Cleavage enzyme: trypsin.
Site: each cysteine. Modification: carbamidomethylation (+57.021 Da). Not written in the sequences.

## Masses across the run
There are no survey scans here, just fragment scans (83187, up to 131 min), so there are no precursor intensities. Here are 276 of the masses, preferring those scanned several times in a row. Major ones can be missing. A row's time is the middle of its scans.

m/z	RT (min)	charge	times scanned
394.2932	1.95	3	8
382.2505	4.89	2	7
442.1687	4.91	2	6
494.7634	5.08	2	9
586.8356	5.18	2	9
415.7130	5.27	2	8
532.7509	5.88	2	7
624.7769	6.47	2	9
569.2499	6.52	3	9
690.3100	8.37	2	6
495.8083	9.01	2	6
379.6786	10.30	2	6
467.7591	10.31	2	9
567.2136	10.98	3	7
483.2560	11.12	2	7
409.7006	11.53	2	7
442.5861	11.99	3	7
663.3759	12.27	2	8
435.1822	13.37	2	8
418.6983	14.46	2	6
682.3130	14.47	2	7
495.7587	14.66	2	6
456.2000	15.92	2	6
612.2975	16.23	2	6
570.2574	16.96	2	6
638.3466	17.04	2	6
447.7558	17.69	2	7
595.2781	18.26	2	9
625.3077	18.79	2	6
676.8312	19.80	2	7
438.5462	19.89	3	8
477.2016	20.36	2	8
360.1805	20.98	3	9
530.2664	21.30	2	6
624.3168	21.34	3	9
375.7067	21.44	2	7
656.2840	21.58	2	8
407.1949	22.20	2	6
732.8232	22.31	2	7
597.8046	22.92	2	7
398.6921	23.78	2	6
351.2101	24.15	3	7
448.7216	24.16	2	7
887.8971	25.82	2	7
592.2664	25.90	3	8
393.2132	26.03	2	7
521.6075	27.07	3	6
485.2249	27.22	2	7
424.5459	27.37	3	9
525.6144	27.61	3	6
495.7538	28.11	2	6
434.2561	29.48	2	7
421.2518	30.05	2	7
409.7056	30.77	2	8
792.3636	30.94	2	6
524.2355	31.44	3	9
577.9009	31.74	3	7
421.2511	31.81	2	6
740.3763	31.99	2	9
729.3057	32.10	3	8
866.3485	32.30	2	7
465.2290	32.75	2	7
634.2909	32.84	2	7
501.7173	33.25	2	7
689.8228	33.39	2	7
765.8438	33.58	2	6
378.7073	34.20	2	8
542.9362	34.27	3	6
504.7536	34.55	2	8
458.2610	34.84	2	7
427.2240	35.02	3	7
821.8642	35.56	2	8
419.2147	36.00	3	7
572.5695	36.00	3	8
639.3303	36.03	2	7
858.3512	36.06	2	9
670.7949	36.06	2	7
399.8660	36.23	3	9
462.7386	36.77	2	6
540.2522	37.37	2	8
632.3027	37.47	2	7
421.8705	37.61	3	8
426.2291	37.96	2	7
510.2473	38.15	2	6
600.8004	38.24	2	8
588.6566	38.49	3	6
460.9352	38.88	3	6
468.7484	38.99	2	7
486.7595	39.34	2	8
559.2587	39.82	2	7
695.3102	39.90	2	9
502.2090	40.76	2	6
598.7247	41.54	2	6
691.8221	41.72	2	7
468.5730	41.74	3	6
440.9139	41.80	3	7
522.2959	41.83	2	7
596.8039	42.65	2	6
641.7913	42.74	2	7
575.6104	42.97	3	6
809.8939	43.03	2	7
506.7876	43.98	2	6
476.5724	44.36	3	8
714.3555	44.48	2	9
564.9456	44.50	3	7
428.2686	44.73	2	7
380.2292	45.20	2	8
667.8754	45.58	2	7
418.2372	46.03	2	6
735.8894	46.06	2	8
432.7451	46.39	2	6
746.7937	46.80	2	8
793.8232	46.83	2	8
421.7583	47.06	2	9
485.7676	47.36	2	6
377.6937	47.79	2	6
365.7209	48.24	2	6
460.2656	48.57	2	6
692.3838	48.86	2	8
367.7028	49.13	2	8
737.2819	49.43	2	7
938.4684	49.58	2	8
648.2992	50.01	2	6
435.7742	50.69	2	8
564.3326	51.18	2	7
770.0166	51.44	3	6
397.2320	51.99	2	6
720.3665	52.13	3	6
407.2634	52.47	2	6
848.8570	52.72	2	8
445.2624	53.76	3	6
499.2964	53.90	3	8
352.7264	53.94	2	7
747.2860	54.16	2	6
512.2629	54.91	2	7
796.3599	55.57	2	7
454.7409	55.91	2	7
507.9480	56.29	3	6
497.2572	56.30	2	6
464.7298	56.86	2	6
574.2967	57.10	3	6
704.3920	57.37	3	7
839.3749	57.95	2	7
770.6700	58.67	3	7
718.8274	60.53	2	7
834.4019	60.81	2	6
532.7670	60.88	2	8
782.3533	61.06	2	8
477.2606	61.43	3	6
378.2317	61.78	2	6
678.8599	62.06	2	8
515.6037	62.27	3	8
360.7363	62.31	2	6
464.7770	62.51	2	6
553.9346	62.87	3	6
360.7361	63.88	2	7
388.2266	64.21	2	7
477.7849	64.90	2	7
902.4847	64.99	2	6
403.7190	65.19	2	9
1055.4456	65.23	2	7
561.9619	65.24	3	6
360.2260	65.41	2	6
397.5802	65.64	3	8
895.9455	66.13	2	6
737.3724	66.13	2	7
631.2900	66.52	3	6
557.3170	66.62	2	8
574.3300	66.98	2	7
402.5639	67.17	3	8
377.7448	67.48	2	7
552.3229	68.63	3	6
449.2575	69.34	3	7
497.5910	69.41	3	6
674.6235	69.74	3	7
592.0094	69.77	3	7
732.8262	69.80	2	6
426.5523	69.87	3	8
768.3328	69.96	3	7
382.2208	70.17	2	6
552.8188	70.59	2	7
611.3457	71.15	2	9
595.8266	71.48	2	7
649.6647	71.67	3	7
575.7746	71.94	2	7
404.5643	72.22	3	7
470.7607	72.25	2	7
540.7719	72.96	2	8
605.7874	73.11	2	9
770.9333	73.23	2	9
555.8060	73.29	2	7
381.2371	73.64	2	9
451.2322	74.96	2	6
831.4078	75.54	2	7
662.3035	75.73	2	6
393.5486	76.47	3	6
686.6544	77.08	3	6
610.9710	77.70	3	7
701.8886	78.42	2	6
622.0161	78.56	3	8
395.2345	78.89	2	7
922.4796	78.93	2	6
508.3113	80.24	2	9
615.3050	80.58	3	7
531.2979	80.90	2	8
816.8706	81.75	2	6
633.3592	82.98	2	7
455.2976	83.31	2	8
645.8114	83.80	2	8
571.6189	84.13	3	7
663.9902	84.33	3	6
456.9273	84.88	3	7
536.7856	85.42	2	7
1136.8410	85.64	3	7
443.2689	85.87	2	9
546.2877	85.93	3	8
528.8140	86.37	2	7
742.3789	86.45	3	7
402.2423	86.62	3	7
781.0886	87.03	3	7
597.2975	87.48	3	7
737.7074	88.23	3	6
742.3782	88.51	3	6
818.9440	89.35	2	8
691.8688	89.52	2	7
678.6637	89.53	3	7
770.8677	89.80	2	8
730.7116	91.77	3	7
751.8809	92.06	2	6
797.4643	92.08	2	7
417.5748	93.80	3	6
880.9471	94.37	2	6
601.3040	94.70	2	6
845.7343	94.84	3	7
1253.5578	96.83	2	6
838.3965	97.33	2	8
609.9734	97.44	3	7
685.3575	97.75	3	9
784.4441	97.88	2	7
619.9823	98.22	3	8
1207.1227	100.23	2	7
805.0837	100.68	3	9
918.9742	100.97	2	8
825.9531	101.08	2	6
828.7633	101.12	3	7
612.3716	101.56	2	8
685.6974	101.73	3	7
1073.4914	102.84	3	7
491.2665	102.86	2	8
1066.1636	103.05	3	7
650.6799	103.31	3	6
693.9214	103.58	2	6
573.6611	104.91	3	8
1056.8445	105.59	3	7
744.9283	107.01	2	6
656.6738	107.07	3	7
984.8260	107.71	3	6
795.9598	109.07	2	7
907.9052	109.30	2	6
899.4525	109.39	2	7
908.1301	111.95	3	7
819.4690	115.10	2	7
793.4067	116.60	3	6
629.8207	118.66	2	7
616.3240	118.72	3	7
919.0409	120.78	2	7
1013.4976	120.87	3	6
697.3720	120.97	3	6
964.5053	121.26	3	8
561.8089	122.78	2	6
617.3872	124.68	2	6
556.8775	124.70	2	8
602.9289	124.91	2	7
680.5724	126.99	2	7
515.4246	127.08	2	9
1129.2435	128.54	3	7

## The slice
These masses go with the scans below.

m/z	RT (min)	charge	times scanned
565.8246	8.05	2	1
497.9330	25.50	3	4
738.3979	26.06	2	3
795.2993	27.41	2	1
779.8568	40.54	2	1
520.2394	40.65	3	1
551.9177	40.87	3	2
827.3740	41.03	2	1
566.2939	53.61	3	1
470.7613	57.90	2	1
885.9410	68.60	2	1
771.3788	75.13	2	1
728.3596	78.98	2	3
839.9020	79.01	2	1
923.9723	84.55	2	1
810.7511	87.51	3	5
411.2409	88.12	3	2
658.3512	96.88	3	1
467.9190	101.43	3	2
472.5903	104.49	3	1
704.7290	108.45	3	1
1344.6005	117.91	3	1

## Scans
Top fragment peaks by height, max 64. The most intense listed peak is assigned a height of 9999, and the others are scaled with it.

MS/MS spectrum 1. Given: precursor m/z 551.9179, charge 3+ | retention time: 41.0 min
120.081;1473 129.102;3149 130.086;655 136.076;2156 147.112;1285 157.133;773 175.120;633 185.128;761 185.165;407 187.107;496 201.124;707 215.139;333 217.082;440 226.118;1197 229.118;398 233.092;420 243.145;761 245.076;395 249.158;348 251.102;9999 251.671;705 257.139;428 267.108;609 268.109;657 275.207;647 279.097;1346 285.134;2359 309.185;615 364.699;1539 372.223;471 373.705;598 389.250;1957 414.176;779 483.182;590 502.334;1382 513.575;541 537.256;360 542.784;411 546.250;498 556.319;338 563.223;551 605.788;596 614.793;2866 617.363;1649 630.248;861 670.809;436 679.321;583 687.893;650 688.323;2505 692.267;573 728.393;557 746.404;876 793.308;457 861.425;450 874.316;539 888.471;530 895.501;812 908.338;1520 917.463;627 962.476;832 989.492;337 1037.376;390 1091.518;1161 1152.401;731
Peptide: DYFHETDEDINKK
Certainty: secure, 99%
Peaks accounted for: Imm-F (120.081), y1-H2O (129.102), y1-NH3 (130.086), Imm-Y (136.076), y1 (147.112), internal DI-CO (201.124), internal TD (217.082), internal DI (229.118), internal NK (243.145), internal DE (245.076), a2 (251.102), y4++ (251.671), internal FH-CO (257.139), internal HE (267.108), y2 (275.207), b2 (279.097), internal FH (285.134), y5++ (309.185), y6-H2O++ (364.699), y3-NH3 (372.223), y6++ (373.705), y3 (389.250), internal FHE (414.176), internal HETD (483.182), y4 (502.334), y12+++ (513.575), y9-H2O++ (537.256), b4 (563.223), y10-H2O++ (605.788), y10++ (614.793), y5 (617.363), y11-H2O++ (679.321), y11++ (688.323), b5 (692.267), y6-H2O (728.393), y6 (746.404), b6 (793.308), y7 (861.425), b7 (908.338), y8 (962.476), b8 (1037.376), y9 (1091.518), b9 (1152.401)

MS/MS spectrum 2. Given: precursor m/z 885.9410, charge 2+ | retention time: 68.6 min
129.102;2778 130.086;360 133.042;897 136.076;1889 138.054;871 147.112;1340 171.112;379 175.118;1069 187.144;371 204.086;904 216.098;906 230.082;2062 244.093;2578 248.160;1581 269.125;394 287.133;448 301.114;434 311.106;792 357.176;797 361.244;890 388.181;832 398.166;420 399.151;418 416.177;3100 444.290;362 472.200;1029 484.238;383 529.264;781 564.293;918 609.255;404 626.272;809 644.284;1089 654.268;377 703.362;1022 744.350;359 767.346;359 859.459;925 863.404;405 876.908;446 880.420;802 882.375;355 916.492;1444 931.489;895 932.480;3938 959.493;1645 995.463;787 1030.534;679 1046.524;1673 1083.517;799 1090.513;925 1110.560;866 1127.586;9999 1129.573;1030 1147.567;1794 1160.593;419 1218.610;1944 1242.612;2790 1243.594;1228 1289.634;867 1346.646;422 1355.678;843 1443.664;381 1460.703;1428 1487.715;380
Peptide: ATNELDPNGPCQIITK
Certainty: secure, 99%
Peaks accounted for: y1-H2O (129.102), y1-NH3 (130.086), Imm-C(cam) (133.042), y1 (147.112), internal TN (216.098), internal NE (244.093), y2 (248.160), b3-H2O (269.125), b3 (287.133), internal NEL (357.176), y3 (361.244), a4 (388.181), b4-H2O (398.166), b4-NH3 (399.151), b4 (416.177), internal NELD (472.200), b5 (529.264), y10++ (564.293), b6-H2O (626.272), b6 (644.284), internal PNGPCQ (654.268), y7 (859.459), y8 (916.492), y9 (1030.534), y10-NH3 (1110.560), y10 (1127.586), y11 (1242.612), y12 (1355.678)

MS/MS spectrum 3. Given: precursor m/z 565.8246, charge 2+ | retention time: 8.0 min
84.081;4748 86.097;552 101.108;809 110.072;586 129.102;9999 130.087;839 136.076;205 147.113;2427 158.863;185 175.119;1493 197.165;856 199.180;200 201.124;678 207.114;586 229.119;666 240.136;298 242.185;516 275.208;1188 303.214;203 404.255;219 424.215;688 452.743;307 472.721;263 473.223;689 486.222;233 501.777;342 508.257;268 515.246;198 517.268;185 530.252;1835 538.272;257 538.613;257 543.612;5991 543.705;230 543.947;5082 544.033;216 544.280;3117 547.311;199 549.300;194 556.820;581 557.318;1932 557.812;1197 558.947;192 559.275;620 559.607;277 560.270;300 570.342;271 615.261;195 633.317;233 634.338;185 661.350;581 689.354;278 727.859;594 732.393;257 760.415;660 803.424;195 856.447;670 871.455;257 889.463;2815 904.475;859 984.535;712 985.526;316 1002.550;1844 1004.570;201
Peptide: KIEVQEEKK
Certainty: secure, 99%
Peaks accounted for: Imm-K-NH3 (84.081), Imm-L/I (86.097), a1 (101.108), y1-H2O (129.102), y1-NH3 (130.087), y1 (147.113), b2 (242.185), y2 (275.208), y3 (404.255), internal EVQE (486.222), y8++ (501.777), internal QEEK (515.246), p-H2O++ (556.820), p-NH3++ (557.318), y5 (661.350), y6 (760.415), b7 (856.447), y7-H2O (871.455), y7 (889.463), b8 (984.535), y8-NH3 (985.526), y8 (1002.550)

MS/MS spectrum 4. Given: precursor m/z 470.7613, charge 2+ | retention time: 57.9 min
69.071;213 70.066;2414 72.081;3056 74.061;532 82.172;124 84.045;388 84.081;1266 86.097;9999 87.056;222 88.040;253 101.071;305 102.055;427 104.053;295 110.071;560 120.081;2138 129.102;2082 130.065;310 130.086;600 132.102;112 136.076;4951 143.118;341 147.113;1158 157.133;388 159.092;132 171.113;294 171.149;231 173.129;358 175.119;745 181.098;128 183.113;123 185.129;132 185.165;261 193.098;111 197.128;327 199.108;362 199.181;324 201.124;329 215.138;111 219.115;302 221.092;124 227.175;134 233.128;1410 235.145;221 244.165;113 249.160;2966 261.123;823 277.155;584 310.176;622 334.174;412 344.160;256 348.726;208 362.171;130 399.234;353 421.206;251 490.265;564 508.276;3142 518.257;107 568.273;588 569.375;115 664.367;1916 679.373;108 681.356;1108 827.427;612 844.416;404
Peptide: IYGVPTYK
Certainty: secure, 99%
Peaks accounted for: Imm-P (70.066), Imm-V (72.081), Imm-T (74.061), Imm-K-NH3 (84.081), Imm-L/I (86.097), y1-H2O (129.102), y1-NH3 (130.086), Imm-Y (136.076), y1 (147.113), internal PT-CO (171.113), internal PT-H2O (181.098), internal YG-CO (193.098), internal VP (197.128), internal PT (199.108), internal YG (221.092), a2 (249.160), b2 (277.155), y2 (310.176), b3 (334.174), internal PTY-H2O (344.160), internal PTY (362.171), y4-H2O (490.265), y4 (508.276), y6 (664.367), y7 (827.427)

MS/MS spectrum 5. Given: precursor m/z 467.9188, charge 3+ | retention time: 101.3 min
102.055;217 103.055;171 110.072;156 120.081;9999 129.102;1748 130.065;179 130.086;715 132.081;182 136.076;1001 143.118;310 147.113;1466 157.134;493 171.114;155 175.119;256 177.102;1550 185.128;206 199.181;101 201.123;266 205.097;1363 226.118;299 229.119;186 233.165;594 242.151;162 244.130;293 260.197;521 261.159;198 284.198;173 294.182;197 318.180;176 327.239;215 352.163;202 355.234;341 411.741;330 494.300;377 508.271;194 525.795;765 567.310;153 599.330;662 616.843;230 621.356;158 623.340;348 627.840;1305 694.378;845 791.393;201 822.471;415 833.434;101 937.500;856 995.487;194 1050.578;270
Peptide: FGFLDKAEAYLK
Certainty: secure, 99%
Peaks accounted for: Imm-E (102.055), Imm-F (120.081), y1-H2O (129.102), y1-NH3 (130.086), Imm-Y (136.076), y1 (147.113), a2 (177.102), internal LD-CO (201.123), b2 (205.097), internal LD (229.119), internal FL-CO (233.165), internal DK (244.130), y2 (260.197), internal FL (261.159), internal GFL (318.180), b3 (352.163), y7++ (411.741), y4 (494.300), y9++ (525.795), y10++ (599.330), y5 (623.340), y11++ (627.840), y6 (694.378), y7 (822.471), y8 (937.500), y9 (1050.578)

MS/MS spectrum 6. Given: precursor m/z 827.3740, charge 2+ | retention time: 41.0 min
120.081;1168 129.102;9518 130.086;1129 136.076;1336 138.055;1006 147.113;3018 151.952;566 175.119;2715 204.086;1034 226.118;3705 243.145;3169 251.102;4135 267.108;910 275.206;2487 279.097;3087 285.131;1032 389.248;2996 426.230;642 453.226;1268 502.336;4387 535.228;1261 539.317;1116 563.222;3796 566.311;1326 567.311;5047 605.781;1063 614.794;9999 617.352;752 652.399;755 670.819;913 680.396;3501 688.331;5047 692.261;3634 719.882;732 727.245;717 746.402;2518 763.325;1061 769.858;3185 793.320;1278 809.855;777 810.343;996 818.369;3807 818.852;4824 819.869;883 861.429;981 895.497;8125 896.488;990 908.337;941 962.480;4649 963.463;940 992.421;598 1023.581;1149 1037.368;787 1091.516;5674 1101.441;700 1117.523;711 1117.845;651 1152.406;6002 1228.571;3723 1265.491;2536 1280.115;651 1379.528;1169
Same neutral mass as scan 1, in a different charge state and at about the same time. Shared peaks include scan 1's y4, y5, y6, y7, y8, y9, y10++ and y11++.
Peptide: DYFHETDEDINKK
Certainty: secure, 99%
Peaks accounted for: Imm-F (120.081), y1-H2O (129.102), y1-NH3 (130.086), Imm-Y (136.076), y1 (147.113), internal NK (243.145), a2 (251.102), internal HE (267.108), y2 (275.206), b2 (279.097), internal FH (285.131), y3 (389.248), y4 (502.336), a4 (535.228), b4 (563.222), y10-H2O++ (605.781), y10++ (614.794), y5 (617.352), y11++ (688.331), b5 (692.261), y6 (746.402), y12++ (769.858), b6 (793.320), p-H2O++ (818.369), p-NH3++ (818.852), y7 (861.429), b7 (908.337), y8 (962.480), b8 (1037.368), y9 (1091.516), b9 (1152.406), y10 (1228.571), b10 (1265.491), b11 (1379.528)

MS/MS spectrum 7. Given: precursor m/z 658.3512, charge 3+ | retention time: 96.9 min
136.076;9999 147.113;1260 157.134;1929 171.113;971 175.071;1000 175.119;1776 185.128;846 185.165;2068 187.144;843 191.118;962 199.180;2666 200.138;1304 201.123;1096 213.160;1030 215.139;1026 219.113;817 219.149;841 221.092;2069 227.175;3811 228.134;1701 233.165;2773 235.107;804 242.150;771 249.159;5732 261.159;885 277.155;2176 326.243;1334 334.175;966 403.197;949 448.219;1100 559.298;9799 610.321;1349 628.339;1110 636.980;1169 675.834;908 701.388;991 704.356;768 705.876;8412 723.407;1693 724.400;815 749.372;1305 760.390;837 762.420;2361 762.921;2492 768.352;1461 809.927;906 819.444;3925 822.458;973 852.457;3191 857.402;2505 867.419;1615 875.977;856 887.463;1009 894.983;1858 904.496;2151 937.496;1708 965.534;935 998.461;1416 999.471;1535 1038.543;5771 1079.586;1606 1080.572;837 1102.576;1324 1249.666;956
Peptide: YGLNIGVVRPEVDPTWR with an M+2 precursor
Certainty: secure, 99%
Peaks accounted for: Imm-Y (136.076), y1 (175.119), b2 (221.092), b3 (334.175), b4 (448.219), y4 (559.298), y12++ (705.876), y13++ (762.420), y13++ isotope (762.921), y14++ (819.444), y15++ (875.977), y16++ (904.496)

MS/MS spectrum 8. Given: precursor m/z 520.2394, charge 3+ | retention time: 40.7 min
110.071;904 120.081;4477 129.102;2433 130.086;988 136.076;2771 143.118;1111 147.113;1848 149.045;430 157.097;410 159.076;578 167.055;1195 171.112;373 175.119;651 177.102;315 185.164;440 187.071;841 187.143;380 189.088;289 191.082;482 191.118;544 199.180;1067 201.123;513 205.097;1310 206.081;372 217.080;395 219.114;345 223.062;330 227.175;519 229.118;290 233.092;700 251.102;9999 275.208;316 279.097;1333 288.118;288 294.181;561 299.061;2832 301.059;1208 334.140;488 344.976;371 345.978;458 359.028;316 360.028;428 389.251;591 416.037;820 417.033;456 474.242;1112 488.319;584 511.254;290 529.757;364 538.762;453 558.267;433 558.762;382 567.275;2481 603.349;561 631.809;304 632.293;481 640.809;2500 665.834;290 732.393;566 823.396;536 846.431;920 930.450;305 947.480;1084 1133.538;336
Peptide: DYFGETNEDVNKK
Certainty: secure, 99%
Peaks accounted for: Imm-F (120.081), y1-H2O (129.102), y1-NH3 (130.086), Imm-Y (136.076), y1 (147.113), internal GE-CO (159.076), internal FG-CO (177.102), internal GE (187.071), internal FG (205.097), a2 (251.102), y2 (275.208), b2 (279.097), internal GET (288.118), internal FGE (334.140), y3 (389.251), y8++ (474.242), y4 (488.319), y9-H2O++ (529.757), y9++ (538.762), y10-H2O++ (558.267), y10-NH3++ (558.762), y10++ (567.275), y5 (603.349), y11-H2O++ (631.809), y11-NH3++ (632.293), y11++ (640.809), y6 (732.393), y7 (846.431), y8-NH3 (930.450), y8 (947.480), y10 (1133.538)

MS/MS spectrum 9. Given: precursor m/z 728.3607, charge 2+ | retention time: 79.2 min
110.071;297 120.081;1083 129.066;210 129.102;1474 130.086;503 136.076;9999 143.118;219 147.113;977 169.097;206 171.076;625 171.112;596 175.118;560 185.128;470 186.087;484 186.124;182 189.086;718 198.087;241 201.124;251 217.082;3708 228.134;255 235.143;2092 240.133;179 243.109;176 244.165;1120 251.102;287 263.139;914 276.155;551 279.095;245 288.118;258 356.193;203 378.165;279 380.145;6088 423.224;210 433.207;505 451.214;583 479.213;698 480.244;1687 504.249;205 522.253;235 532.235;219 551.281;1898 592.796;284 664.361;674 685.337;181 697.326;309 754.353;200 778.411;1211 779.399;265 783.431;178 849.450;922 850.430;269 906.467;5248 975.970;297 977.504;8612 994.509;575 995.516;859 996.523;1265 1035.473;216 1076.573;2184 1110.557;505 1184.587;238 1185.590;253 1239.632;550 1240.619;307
Peptide: TDYVAGANIAGFEK
Certainty: secure, 99%
Peaks accounted for: Imm-F (120.081), internal AG (129.066), y1-H2O (129.102), y1-NH3 (130.086), Imm-Y (136.076), internal VA-CO (143.118), y1 (147.113), internal VA (171.112), internal IA (185.128), internal AN (186.087), a2 (189.086), b2 (217.082), internal NI (228.134), internal YV-CO (235.143), internal GAN (243.109), internal DY-CO (251.102), internal YV (263.139), y2 (276.155), internal DY (279.095), internal GANI (356.193), internal DYV (378.165), b3 (380.145), y3 (423.224), b4 (479.213), y4 (480.244), b5-H2O (532.235), y5 (551.281), y6 (664.361), y7 (778.411), y8 (849.450), y9 (906.467), y10 (977.504), y11 (1076.573), y12 (1239.632)

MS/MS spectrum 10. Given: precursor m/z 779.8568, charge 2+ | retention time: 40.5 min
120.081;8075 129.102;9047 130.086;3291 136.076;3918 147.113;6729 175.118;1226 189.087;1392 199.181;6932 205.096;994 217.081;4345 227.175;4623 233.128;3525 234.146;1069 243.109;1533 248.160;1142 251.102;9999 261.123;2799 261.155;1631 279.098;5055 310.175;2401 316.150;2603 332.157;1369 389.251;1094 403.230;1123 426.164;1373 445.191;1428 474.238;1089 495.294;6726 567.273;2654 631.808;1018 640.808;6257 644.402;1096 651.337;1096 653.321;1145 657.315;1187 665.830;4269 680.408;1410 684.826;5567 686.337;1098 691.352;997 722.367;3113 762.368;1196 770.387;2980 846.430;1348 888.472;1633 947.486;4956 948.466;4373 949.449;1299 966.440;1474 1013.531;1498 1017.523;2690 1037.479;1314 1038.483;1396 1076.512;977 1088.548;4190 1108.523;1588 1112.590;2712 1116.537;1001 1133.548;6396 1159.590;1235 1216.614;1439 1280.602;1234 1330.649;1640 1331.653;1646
The same neutral mass as scan 8, in a different charge state and at about the same time. Shared peaks include scan 8's y1, y3, y7, y8, y8++, y10, y10++ and y11++.
Peptide: DYFGETNEDVNKK
Certainty: secure, 99%
Peaks accounted for: Imm-F (120.081), y1-H2O (129.102), y1-NH3 (130.086), Imm-Y (136.076), y1 (147.113), a2 (251.102), b2 (279.098), y3 (389.251), b3 (426.164), y8++ (474.238), y10++ (567.273), y11-H2O++ (631.808), y11++ (640.808), y7 (846.430), y8 (947.486), y9 (1076.512), y10-NH3 (1116.537), y10 (1133.548), y11 (1280.602)

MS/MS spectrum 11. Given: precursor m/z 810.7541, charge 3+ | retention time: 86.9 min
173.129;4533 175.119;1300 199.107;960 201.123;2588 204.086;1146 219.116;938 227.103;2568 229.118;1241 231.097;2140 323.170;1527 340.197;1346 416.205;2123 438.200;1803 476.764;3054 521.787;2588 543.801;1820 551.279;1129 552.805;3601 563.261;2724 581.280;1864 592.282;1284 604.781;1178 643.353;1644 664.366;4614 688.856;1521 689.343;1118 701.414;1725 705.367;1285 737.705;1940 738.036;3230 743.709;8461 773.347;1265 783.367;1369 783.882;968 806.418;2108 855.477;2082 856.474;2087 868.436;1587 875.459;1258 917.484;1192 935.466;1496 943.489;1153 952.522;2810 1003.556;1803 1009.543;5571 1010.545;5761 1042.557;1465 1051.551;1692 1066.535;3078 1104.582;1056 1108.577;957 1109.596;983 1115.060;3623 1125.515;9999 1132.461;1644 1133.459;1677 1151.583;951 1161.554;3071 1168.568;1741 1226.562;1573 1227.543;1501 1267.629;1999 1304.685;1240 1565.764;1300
Peptide: none found

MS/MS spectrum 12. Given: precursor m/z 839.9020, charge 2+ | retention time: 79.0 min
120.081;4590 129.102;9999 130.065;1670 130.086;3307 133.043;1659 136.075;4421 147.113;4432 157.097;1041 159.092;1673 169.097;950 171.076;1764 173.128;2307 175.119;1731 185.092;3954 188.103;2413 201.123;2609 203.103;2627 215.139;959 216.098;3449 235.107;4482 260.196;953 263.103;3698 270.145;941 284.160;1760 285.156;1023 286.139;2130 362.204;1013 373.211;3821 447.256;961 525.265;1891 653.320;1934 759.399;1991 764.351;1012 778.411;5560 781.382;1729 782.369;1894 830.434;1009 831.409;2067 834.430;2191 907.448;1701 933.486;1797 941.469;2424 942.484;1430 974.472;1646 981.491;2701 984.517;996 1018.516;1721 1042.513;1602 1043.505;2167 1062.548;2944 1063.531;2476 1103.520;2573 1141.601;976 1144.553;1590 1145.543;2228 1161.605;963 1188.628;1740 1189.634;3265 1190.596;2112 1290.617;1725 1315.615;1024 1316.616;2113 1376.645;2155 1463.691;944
Peptide: NTGDEVEVNVTFPEK with an M+1 precursor
Certainty: secure, 99%
Peaks accounted for: Imm-F (120.081), y1-H2O (129.102), y1-NH3 (130.086), y1 (147.113), a2 (188.103), b2 (216.098), y3 (373.211), y14++ (782.369), y7 (834.430), y8 (933.486), y9 (1062.548), y10 (1161.605)

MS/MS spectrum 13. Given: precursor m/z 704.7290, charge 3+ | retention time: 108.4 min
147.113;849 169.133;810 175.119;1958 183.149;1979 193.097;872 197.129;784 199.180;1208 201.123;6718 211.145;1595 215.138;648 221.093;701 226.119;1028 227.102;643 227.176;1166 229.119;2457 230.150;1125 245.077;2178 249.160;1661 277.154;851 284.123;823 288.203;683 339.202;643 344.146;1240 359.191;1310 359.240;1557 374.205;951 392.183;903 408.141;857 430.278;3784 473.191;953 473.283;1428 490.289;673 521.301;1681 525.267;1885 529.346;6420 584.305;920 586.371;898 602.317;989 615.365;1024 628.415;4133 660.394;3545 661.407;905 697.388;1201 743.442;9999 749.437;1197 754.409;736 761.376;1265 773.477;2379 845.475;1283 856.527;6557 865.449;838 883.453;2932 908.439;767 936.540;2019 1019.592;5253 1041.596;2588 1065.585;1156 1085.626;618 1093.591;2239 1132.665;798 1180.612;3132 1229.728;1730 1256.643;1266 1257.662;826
Peptide: TKEPGALGEPLYLDVVAALR
Certainty: secure, 99%
Peaks accounted for: y1 (175.119), internal PL-CO (183.149), internal PL (211.145), internal PGA (226.119), internal EP (227.102), b2 (230.150), internal LY-CO (249.160), internal LY (277.154), internal EPG (284.123), y2 (288.203), internal PGAL (339.202), b3 (359.191), y3 (359.240), internal PLY (374.205), internal YLD (392.183), y4 (430.278), internal PGALGE (525.267), y5 (529.346), b6 (584.305), internal PLYLD (602.317), y11++ (615.365), y6 (628.415), b7 (697.388), y7 (743.442), b8 (754.409), y8 (856.527), b9-H2O (865.449), b9 (883.453), y9 (1019.592), b11 (1093.591), y10 (1132.665), y11 (1229.728), b12 (1256.643)
Likely co-fragmented peptide: DIDEYLGLETLK, charge 2, m/z 704.86; its peaks: y1 (147.113), b2 (229.119), b3 (344.146), b4 (473.191), y4 (490.289), y6 (660.394), y7 (773.477), y8 (936.540), y9 (1065.585), y10 (1180.612)

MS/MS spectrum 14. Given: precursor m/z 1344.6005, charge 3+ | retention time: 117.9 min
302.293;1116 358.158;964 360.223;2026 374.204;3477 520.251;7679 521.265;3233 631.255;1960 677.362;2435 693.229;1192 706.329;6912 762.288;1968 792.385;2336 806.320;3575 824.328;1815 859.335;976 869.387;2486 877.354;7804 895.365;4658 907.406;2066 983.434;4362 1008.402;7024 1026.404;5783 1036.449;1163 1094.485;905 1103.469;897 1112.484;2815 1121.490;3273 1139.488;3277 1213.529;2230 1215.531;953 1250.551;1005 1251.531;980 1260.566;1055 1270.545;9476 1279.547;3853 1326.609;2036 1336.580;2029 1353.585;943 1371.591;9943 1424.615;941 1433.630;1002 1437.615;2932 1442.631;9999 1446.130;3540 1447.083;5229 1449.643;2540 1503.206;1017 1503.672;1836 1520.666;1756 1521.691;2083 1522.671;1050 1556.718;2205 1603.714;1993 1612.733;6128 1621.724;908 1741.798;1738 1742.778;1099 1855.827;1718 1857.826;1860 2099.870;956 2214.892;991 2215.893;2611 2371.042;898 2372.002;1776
Peptide: TYSDDELAMIPIYFGVDDENEGLATGTENYWCVNK with an M+2 precursor
Certainty: secure, 99%
Peaks accounted for: internal DEL (358.158), y3 (360.223), internal PIY (374.204), y4 (520.251), internal PIYFGV (677.362), b6-H2O (693.229), y5 (706.329), b7-H2O (806.320), b7 (824.328), y6 (869.387), b8-H2O (877.354), b8 (895.365), y7 (983.434), b9-H2O (1008.402), b9 (1026.404), y8 (1112.484), b10-H2O (1121.490), b10 (1139.488), y9 (1213.529), y22-H2O++ (1250.551), y10 (1270.545), y11-H2O (1353.585), y11 (1371.591), y12-H2O (1424.615), y25-NH3++ (1437.615), y12 (1442.631), y25++ (1446.130), y28++ (1603.714), y14 (1612.733), y15 (1741.798), y16 (1855.827), y18 (2099.870), y19 (2214.892), y19 isotope (2215.893)

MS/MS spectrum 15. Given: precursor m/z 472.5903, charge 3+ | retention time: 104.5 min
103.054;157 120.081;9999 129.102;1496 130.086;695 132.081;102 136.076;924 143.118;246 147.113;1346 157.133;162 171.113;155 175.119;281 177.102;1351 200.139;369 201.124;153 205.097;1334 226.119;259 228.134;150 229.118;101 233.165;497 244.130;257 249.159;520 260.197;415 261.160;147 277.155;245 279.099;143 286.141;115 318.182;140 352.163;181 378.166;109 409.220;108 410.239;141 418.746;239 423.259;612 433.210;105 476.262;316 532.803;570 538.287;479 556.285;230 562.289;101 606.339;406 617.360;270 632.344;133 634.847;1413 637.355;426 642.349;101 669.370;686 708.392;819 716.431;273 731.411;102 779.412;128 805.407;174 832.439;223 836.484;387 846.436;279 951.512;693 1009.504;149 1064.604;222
Against scan 5, this peptide measures about 14.01 Da heavier. The peaks in common include that scan's b2, b3, y1 and y2. Shifted by that mass, divided by the ion's charge: that scan's y5 to 637.355, y6 to 708.392, y7 to 836.484, y7++ to 418.746, y8 to 951.512.
Peptide: FGFLDKAE(me)AYLK
Certainty: probable, 90%
Peaks accounted for: Imm-F (120.081), y1-H2O (129.102), y1-NH3 (130.086), Imm-Y (136.076), y1 (147.113), a2 (177.102), internal KA (200.139), internal LD-CO (201.124), b2 (205.097), internal LD (229.118), internal FL-CO (233.165), internal DK (244.130), internal YL-CO (249.159), y2 (260.197), internal FL (261.160), internal YL (277.155), internal AE(me)A (286.141), internal GFL (318.182), b3 (352.163), internal E(me)AY (378.166), y7-NH3++ (410.239), y7++ (418.746), y3 (423.259), internal GFLD (433.210), y8++ (476.262), y9++ (532.803), y10++ (606.339), y11++ (634.847), y5 (637.355), y6 (708.392), b7 (779.412), y7 (836.484), y8 (951.512), y9 (1064.604)

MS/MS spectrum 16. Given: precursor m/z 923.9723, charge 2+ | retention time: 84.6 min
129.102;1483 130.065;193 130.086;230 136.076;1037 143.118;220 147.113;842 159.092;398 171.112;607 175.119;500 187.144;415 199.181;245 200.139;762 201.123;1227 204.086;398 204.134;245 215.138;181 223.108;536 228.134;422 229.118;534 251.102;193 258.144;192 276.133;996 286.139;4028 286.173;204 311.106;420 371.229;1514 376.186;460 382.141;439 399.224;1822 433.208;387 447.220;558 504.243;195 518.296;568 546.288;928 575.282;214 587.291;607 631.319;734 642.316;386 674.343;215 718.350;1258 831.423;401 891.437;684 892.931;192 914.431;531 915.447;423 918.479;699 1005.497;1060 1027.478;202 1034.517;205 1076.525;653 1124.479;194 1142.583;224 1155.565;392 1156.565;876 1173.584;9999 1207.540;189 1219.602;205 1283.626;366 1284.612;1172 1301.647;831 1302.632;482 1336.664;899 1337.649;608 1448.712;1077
Peptide: AVDIFQPASSLSGGNQQK
Certainty: secure, 99%
Peaks accounted for: y1-H2O (129.102), y1-NH3 (130.086), a2 (143.118), y1 (147.113), b2 (171.112), internal SL (201.123), internal DI (229.118), a3 (258.144), internal FQ (276.133), b3 (286.139), a4 (371.229), internal DIF (376.186), b4 (399.224), internal DIFQ (504.243), a5 (518.296), b5 (546.288), y12++ (587.291), y6 (631.319), y13-H2O++ (642.316), b6 (674.343), y7 (718.350), y8 (831.423), p-NH3++ (915.447), y9 (918.479), y10 (1005.497), y11 (1076.525), y12-H2O (1155.565), y12-NH3 (1156.565), y12 (1173.584), y13-H2O (1283.626), y13-NH3 (1284.612), y13 (1301.647), y14 (1448.712)

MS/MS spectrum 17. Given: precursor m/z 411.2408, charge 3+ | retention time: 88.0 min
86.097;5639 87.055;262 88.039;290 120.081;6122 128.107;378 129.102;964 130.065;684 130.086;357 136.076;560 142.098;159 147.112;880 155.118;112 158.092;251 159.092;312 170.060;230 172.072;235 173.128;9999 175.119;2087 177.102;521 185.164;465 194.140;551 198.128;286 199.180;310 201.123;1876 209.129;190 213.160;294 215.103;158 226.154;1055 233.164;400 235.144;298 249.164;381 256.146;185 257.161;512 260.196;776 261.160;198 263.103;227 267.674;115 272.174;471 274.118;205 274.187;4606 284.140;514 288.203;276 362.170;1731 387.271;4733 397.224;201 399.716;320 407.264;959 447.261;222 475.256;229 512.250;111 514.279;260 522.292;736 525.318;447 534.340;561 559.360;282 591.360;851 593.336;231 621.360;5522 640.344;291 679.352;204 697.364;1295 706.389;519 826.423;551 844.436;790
Peptide: KPWIDGFIVR with an M+1 precursor
Certainty: secure, 99%
Peaks accounted for: Imm-L/I (86.097), Imm-D (88.039), Imm-F (120.081), y1-NH3 (158.092), Imm-W (159.092), y1 (175.119), internal IV-CO (185.164), y3++ (194.140), b2-NH3 (209.129), internal IV (213.160), b2 (226.154), internal FI-CO (233.164), internal PW-CO (256.146), y2-NH3 (257.161), internal FI (261.160), y4++ (267.674), y2 (274.187), internal PW (284.140), y3 (387.271), internal PWI (397.224), internal PWID (512.250), b4 (525.318), y4 (534.340), y5 (591.360), b5 (640.344), b6-H2O (679.352), b6 (697.364), y6 (706.389), b7-H2O (826.423), b7 (844.436)

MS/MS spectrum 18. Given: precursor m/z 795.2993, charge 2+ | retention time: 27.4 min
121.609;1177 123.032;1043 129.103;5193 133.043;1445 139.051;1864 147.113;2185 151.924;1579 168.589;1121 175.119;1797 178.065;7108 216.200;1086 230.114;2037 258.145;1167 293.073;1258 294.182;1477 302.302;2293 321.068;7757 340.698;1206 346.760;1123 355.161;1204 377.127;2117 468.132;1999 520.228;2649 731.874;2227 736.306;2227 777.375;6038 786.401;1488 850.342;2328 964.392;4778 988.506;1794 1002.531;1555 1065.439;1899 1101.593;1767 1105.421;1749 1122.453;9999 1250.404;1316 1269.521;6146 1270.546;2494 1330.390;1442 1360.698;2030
Peptide: CCFGTNNTDNCAR
Certainty: secure, 99%
Peaks accounted for: a1 (133.043), y1 (175.119), a2 (293.073), b2 (321.068), b3 (468.132), y4 (520.228), y6 (736.306), y7 (850.342), y8 (964.392), y9 (1065.439), y10-NH3 (1105.421), y10 (1122.453), y11 (1269.521)

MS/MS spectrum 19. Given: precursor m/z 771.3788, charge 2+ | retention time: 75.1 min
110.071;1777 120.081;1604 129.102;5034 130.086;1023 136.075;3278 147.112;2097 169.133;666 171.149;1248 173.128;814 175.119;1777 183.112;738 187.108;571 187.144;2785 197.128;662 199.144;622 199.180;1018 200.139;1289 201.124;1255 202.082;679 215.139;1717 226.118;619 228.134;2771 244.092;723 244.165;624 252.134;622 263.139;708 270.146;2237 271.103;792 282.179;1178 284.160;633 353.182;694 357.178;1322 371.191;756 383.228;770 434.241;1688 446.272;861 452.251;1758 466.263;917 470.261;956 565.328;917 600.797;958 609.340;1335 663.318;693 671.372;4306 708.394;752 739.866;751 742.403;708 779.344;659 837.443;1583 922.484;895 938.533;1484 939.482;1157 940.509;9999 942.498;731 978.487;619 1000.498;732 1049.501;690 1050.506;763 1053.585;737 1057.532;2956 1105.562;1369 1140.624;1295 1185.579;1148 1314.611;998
Peptide: INEQGYEVYSLAR
Certainty: probable, 90%
Peaks accounted for: Imm-Y (136.075), y1 (175.119), a2 (200.139), b2 (228.134), b3 (357.178), y4 (446.272), y5 (609.340), y6 (708.394), y7 (837.443), y8 (1000.498), y9 (1057.532), y10 (1185.579), y11 (1314.611)

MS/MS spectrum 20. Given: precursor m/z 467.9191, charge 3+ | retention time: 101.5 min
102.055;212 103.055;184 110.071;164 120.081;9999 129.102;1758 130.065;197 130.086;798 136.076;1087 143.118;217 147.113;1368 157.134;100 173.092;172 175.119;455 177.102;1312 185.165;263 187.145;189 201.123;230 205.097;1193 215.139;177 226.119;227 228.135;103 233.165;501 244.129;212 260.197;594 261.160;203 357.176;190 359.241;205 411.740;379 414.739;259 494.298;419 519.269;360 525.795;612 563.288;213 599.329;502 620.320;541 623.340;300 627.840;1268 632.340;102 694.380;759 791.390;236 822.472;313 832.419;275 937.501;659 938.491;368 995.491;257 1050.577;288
Same precursor as scan 5 and at about the same time. The peaks in common include scan 5's y6, y7, y7++, y8, y9, y9++, y10++ and y11++.
Peptide: FGFLDKAEAYLK
Certainty: secure, 99%
Peaks accounted for: Imm-E (102.055), Imm-F (120.081), y1-H2O (129.102), y1-NH3 (130.086), Imm-Y (136.076), y1 (147.113), a2 (177.102), b2 (205.097), internal FL-CO (233.165), internal DK (244.129), y2 (260.197), internal FL (261.160), y7++ (411.740), y4 (494.298), y9++ (525.795), y10++ (599.329), y5 (623.340), y11++ (627.840), y6 (694.380), y7 (822.472), y8 (937.501), y9 (1050.577)

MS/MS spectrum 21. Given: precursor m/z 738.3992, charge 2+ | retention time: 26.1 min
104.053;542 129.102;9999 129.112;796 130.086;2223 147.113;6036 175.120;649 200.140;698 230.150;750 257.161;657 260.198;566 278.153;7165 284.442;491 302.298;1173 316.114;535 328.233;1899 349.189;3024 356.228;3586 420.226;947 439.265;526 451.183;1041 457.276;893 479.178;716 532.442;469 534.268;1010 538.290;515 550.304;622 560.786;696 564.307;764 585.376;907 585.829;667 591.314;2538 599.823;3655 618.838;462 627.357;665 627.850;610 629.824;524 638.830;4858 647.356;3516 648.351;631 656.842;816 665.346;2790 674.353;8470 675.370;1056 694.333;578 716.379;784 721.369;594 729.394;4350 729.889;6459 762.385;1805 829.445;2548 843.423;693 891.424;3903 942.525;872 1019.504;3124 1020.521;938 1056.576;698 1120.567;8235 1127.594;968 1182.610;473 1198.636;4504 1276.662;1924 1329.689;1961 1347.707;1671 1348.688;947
Peptide: KAGVTKEDINAAMK
Certainty: secure, 99%
Peaks accounted for: Imm-M (104.053), y1-H2O (129.102), y1-NH3 (130.086), y1 (147.113), b2 (200.140), internal TK (230.150), b3 (257.161), y2 (278.153), a4 (328.233), y3 (349.189), b4 (356.228), y4 (420.226), b5-H2O (439.265), b5 (457.276), y5 (534.268), y10++ (560.786), b11++ (564.307), b6 (585.376), b12-NH3++ (591.314), b12++ (599.823), y12-H2O++ (629.824), y12++ (638.830), y6 (647.356), b13-NH3++ (656.842), b13++ (665.346), y13++ (674.353), p-H2O++ (729.394), p-NH3++ (729.889), y7 (762.385), b8 (829.445), y8 (891.424), b9 (942.525), y9 (1019.504), b10 (1056.576), y10 (1120.567), b11 (1127.594), b12 (1198.636), y12 (1276.662), b13 (1329.689), y13 (1347.707)

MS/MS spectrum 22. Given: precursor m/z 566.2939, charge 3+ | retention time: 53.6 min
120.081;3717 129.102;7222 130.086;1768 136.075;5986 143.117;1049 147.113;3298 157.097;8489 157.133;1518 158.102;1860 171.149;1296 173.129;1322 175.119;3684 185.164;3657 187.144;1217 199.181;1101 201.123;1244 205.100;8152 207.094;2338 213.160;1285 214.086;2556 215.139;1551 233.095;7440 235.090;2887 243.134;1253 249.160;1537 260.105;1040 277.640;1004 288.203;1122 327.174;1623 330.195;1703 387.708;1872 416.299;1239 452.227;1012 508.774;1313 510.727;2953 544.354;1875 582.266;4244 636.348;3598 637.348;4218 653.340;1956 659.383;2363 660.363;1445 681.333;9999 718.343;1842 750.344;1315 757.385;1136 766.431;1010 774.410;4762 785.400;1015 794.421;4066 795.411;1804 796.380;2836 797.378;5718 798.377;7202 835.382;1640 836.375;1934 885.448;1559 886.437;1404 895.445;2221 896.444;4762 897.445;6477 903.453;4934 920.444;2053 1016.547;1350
Peptide: YRDFVLEDDQIRK
Certainty: secure, 99%
Peaks accounted for: Imm-F (120.081), y1-H2O (129.102), y1-NH3 (130.086), Imm-Y (136.075), y1 (147.113), y5++ (330.195), y6++ (387.708), y3 (416.299), y7++ (452.227), y8++ (508.774), y4 (544.354), b4 (582.266), a5 (653.340), y5 (659.383), b5 (681.333), y6-NH3 (757.385), y6 (774.410), b6 (794.421), y7-H2O (885.448), y7-NH3 (886.437), y7 (903.453), y8 (1016.547)

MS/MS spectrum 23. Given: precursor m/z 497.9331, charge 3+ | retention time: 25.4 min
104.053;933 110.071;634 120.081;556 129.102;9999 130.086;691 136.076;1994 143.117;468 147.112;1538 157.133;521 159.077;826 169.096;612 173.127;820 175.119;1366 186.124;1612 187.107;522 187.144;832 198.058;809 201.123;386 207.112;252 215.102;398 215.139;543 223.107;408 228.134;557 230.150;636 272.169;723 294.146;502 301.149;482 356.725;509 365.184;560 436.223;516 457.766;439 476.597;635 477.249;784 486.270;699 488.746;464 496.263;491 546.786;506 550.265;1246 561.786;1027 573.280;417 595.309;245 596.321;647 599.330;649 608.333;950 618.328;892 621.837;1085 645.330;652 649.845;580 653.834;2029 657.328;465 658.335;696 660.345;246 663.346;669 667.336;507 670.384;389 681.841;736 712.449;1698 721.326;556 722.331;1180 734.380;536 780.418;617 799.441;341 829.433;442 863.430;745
Compared with scan 21, the neutral mass is about 15.99 Da heavier. Recurring here: scan 21's b8 and y1. Moved by the same mass: scan 21's y2 to 294.146, y3 to 365.184, y4 to 436.223, y5 to 550.265, y6 to 663.346.
Peptide: KAGVTKEDINAAM(ox)K
Certainty: secure, 98%
Peaks accounted for: Imm-M (104.053), b3-H2O++ (120.081), y1-H2O (129.102), y1-NH3 (130.086), y1 (147.112), y2-CH4SO (230.150), y2 (294.146), y3 (365.184), y4 (436.223), p-CH4SO+++ (476.597), y5 (550.265), y11++ (618.328), y6 (663.346), b8 (829.433)

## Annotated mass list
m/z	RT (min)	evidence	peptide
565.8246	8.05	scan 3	KIEVQEEKK
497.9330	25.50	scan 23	KAGVTKEDINAAM(ox)K
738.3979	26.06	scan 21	KAGVTKEDINAAMK
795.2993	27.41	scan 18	CCFGTNNTDNCAR
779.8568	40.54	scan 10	DYFGETNEDVNKK
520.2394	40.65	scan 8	DYFGETNEDVNKK
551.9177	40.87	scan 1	DYFHETDEDINKK
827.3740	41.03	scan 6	DYFHETDEDINKK
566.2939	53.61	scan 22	YRDFVLEDDQIRK
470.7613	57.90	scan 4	IYGVPTYK
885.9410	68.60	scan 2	ATNELDPNGPCQIITK
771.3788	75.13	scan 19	INEQGYEVYSLAR
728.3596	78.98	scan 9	TDYVAGANIAGFEK
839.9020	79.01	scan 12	NTGDEVEVNVTFPEK with an M+1 precursor
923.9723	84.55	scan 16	AVDIFQPASSLSGGNQQK
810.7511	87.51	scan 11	unknown
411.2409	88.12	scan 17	KPWIDGFIVR with an M+1 precursor
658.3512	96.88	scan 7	YGLNIGVVRPEVDPTWR with an M+2 precursor
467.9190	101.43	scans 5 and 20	FGFLDKAEAYLK
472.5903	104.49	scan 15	FGFLDKAE(me)AYLK
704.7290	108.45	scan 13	TKEPGALGEPLYLDVVAALR
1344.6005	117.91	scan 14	TYSDDELAMIPIYFGVDDENEGLATGTENYWCVNK with an M+2 precursor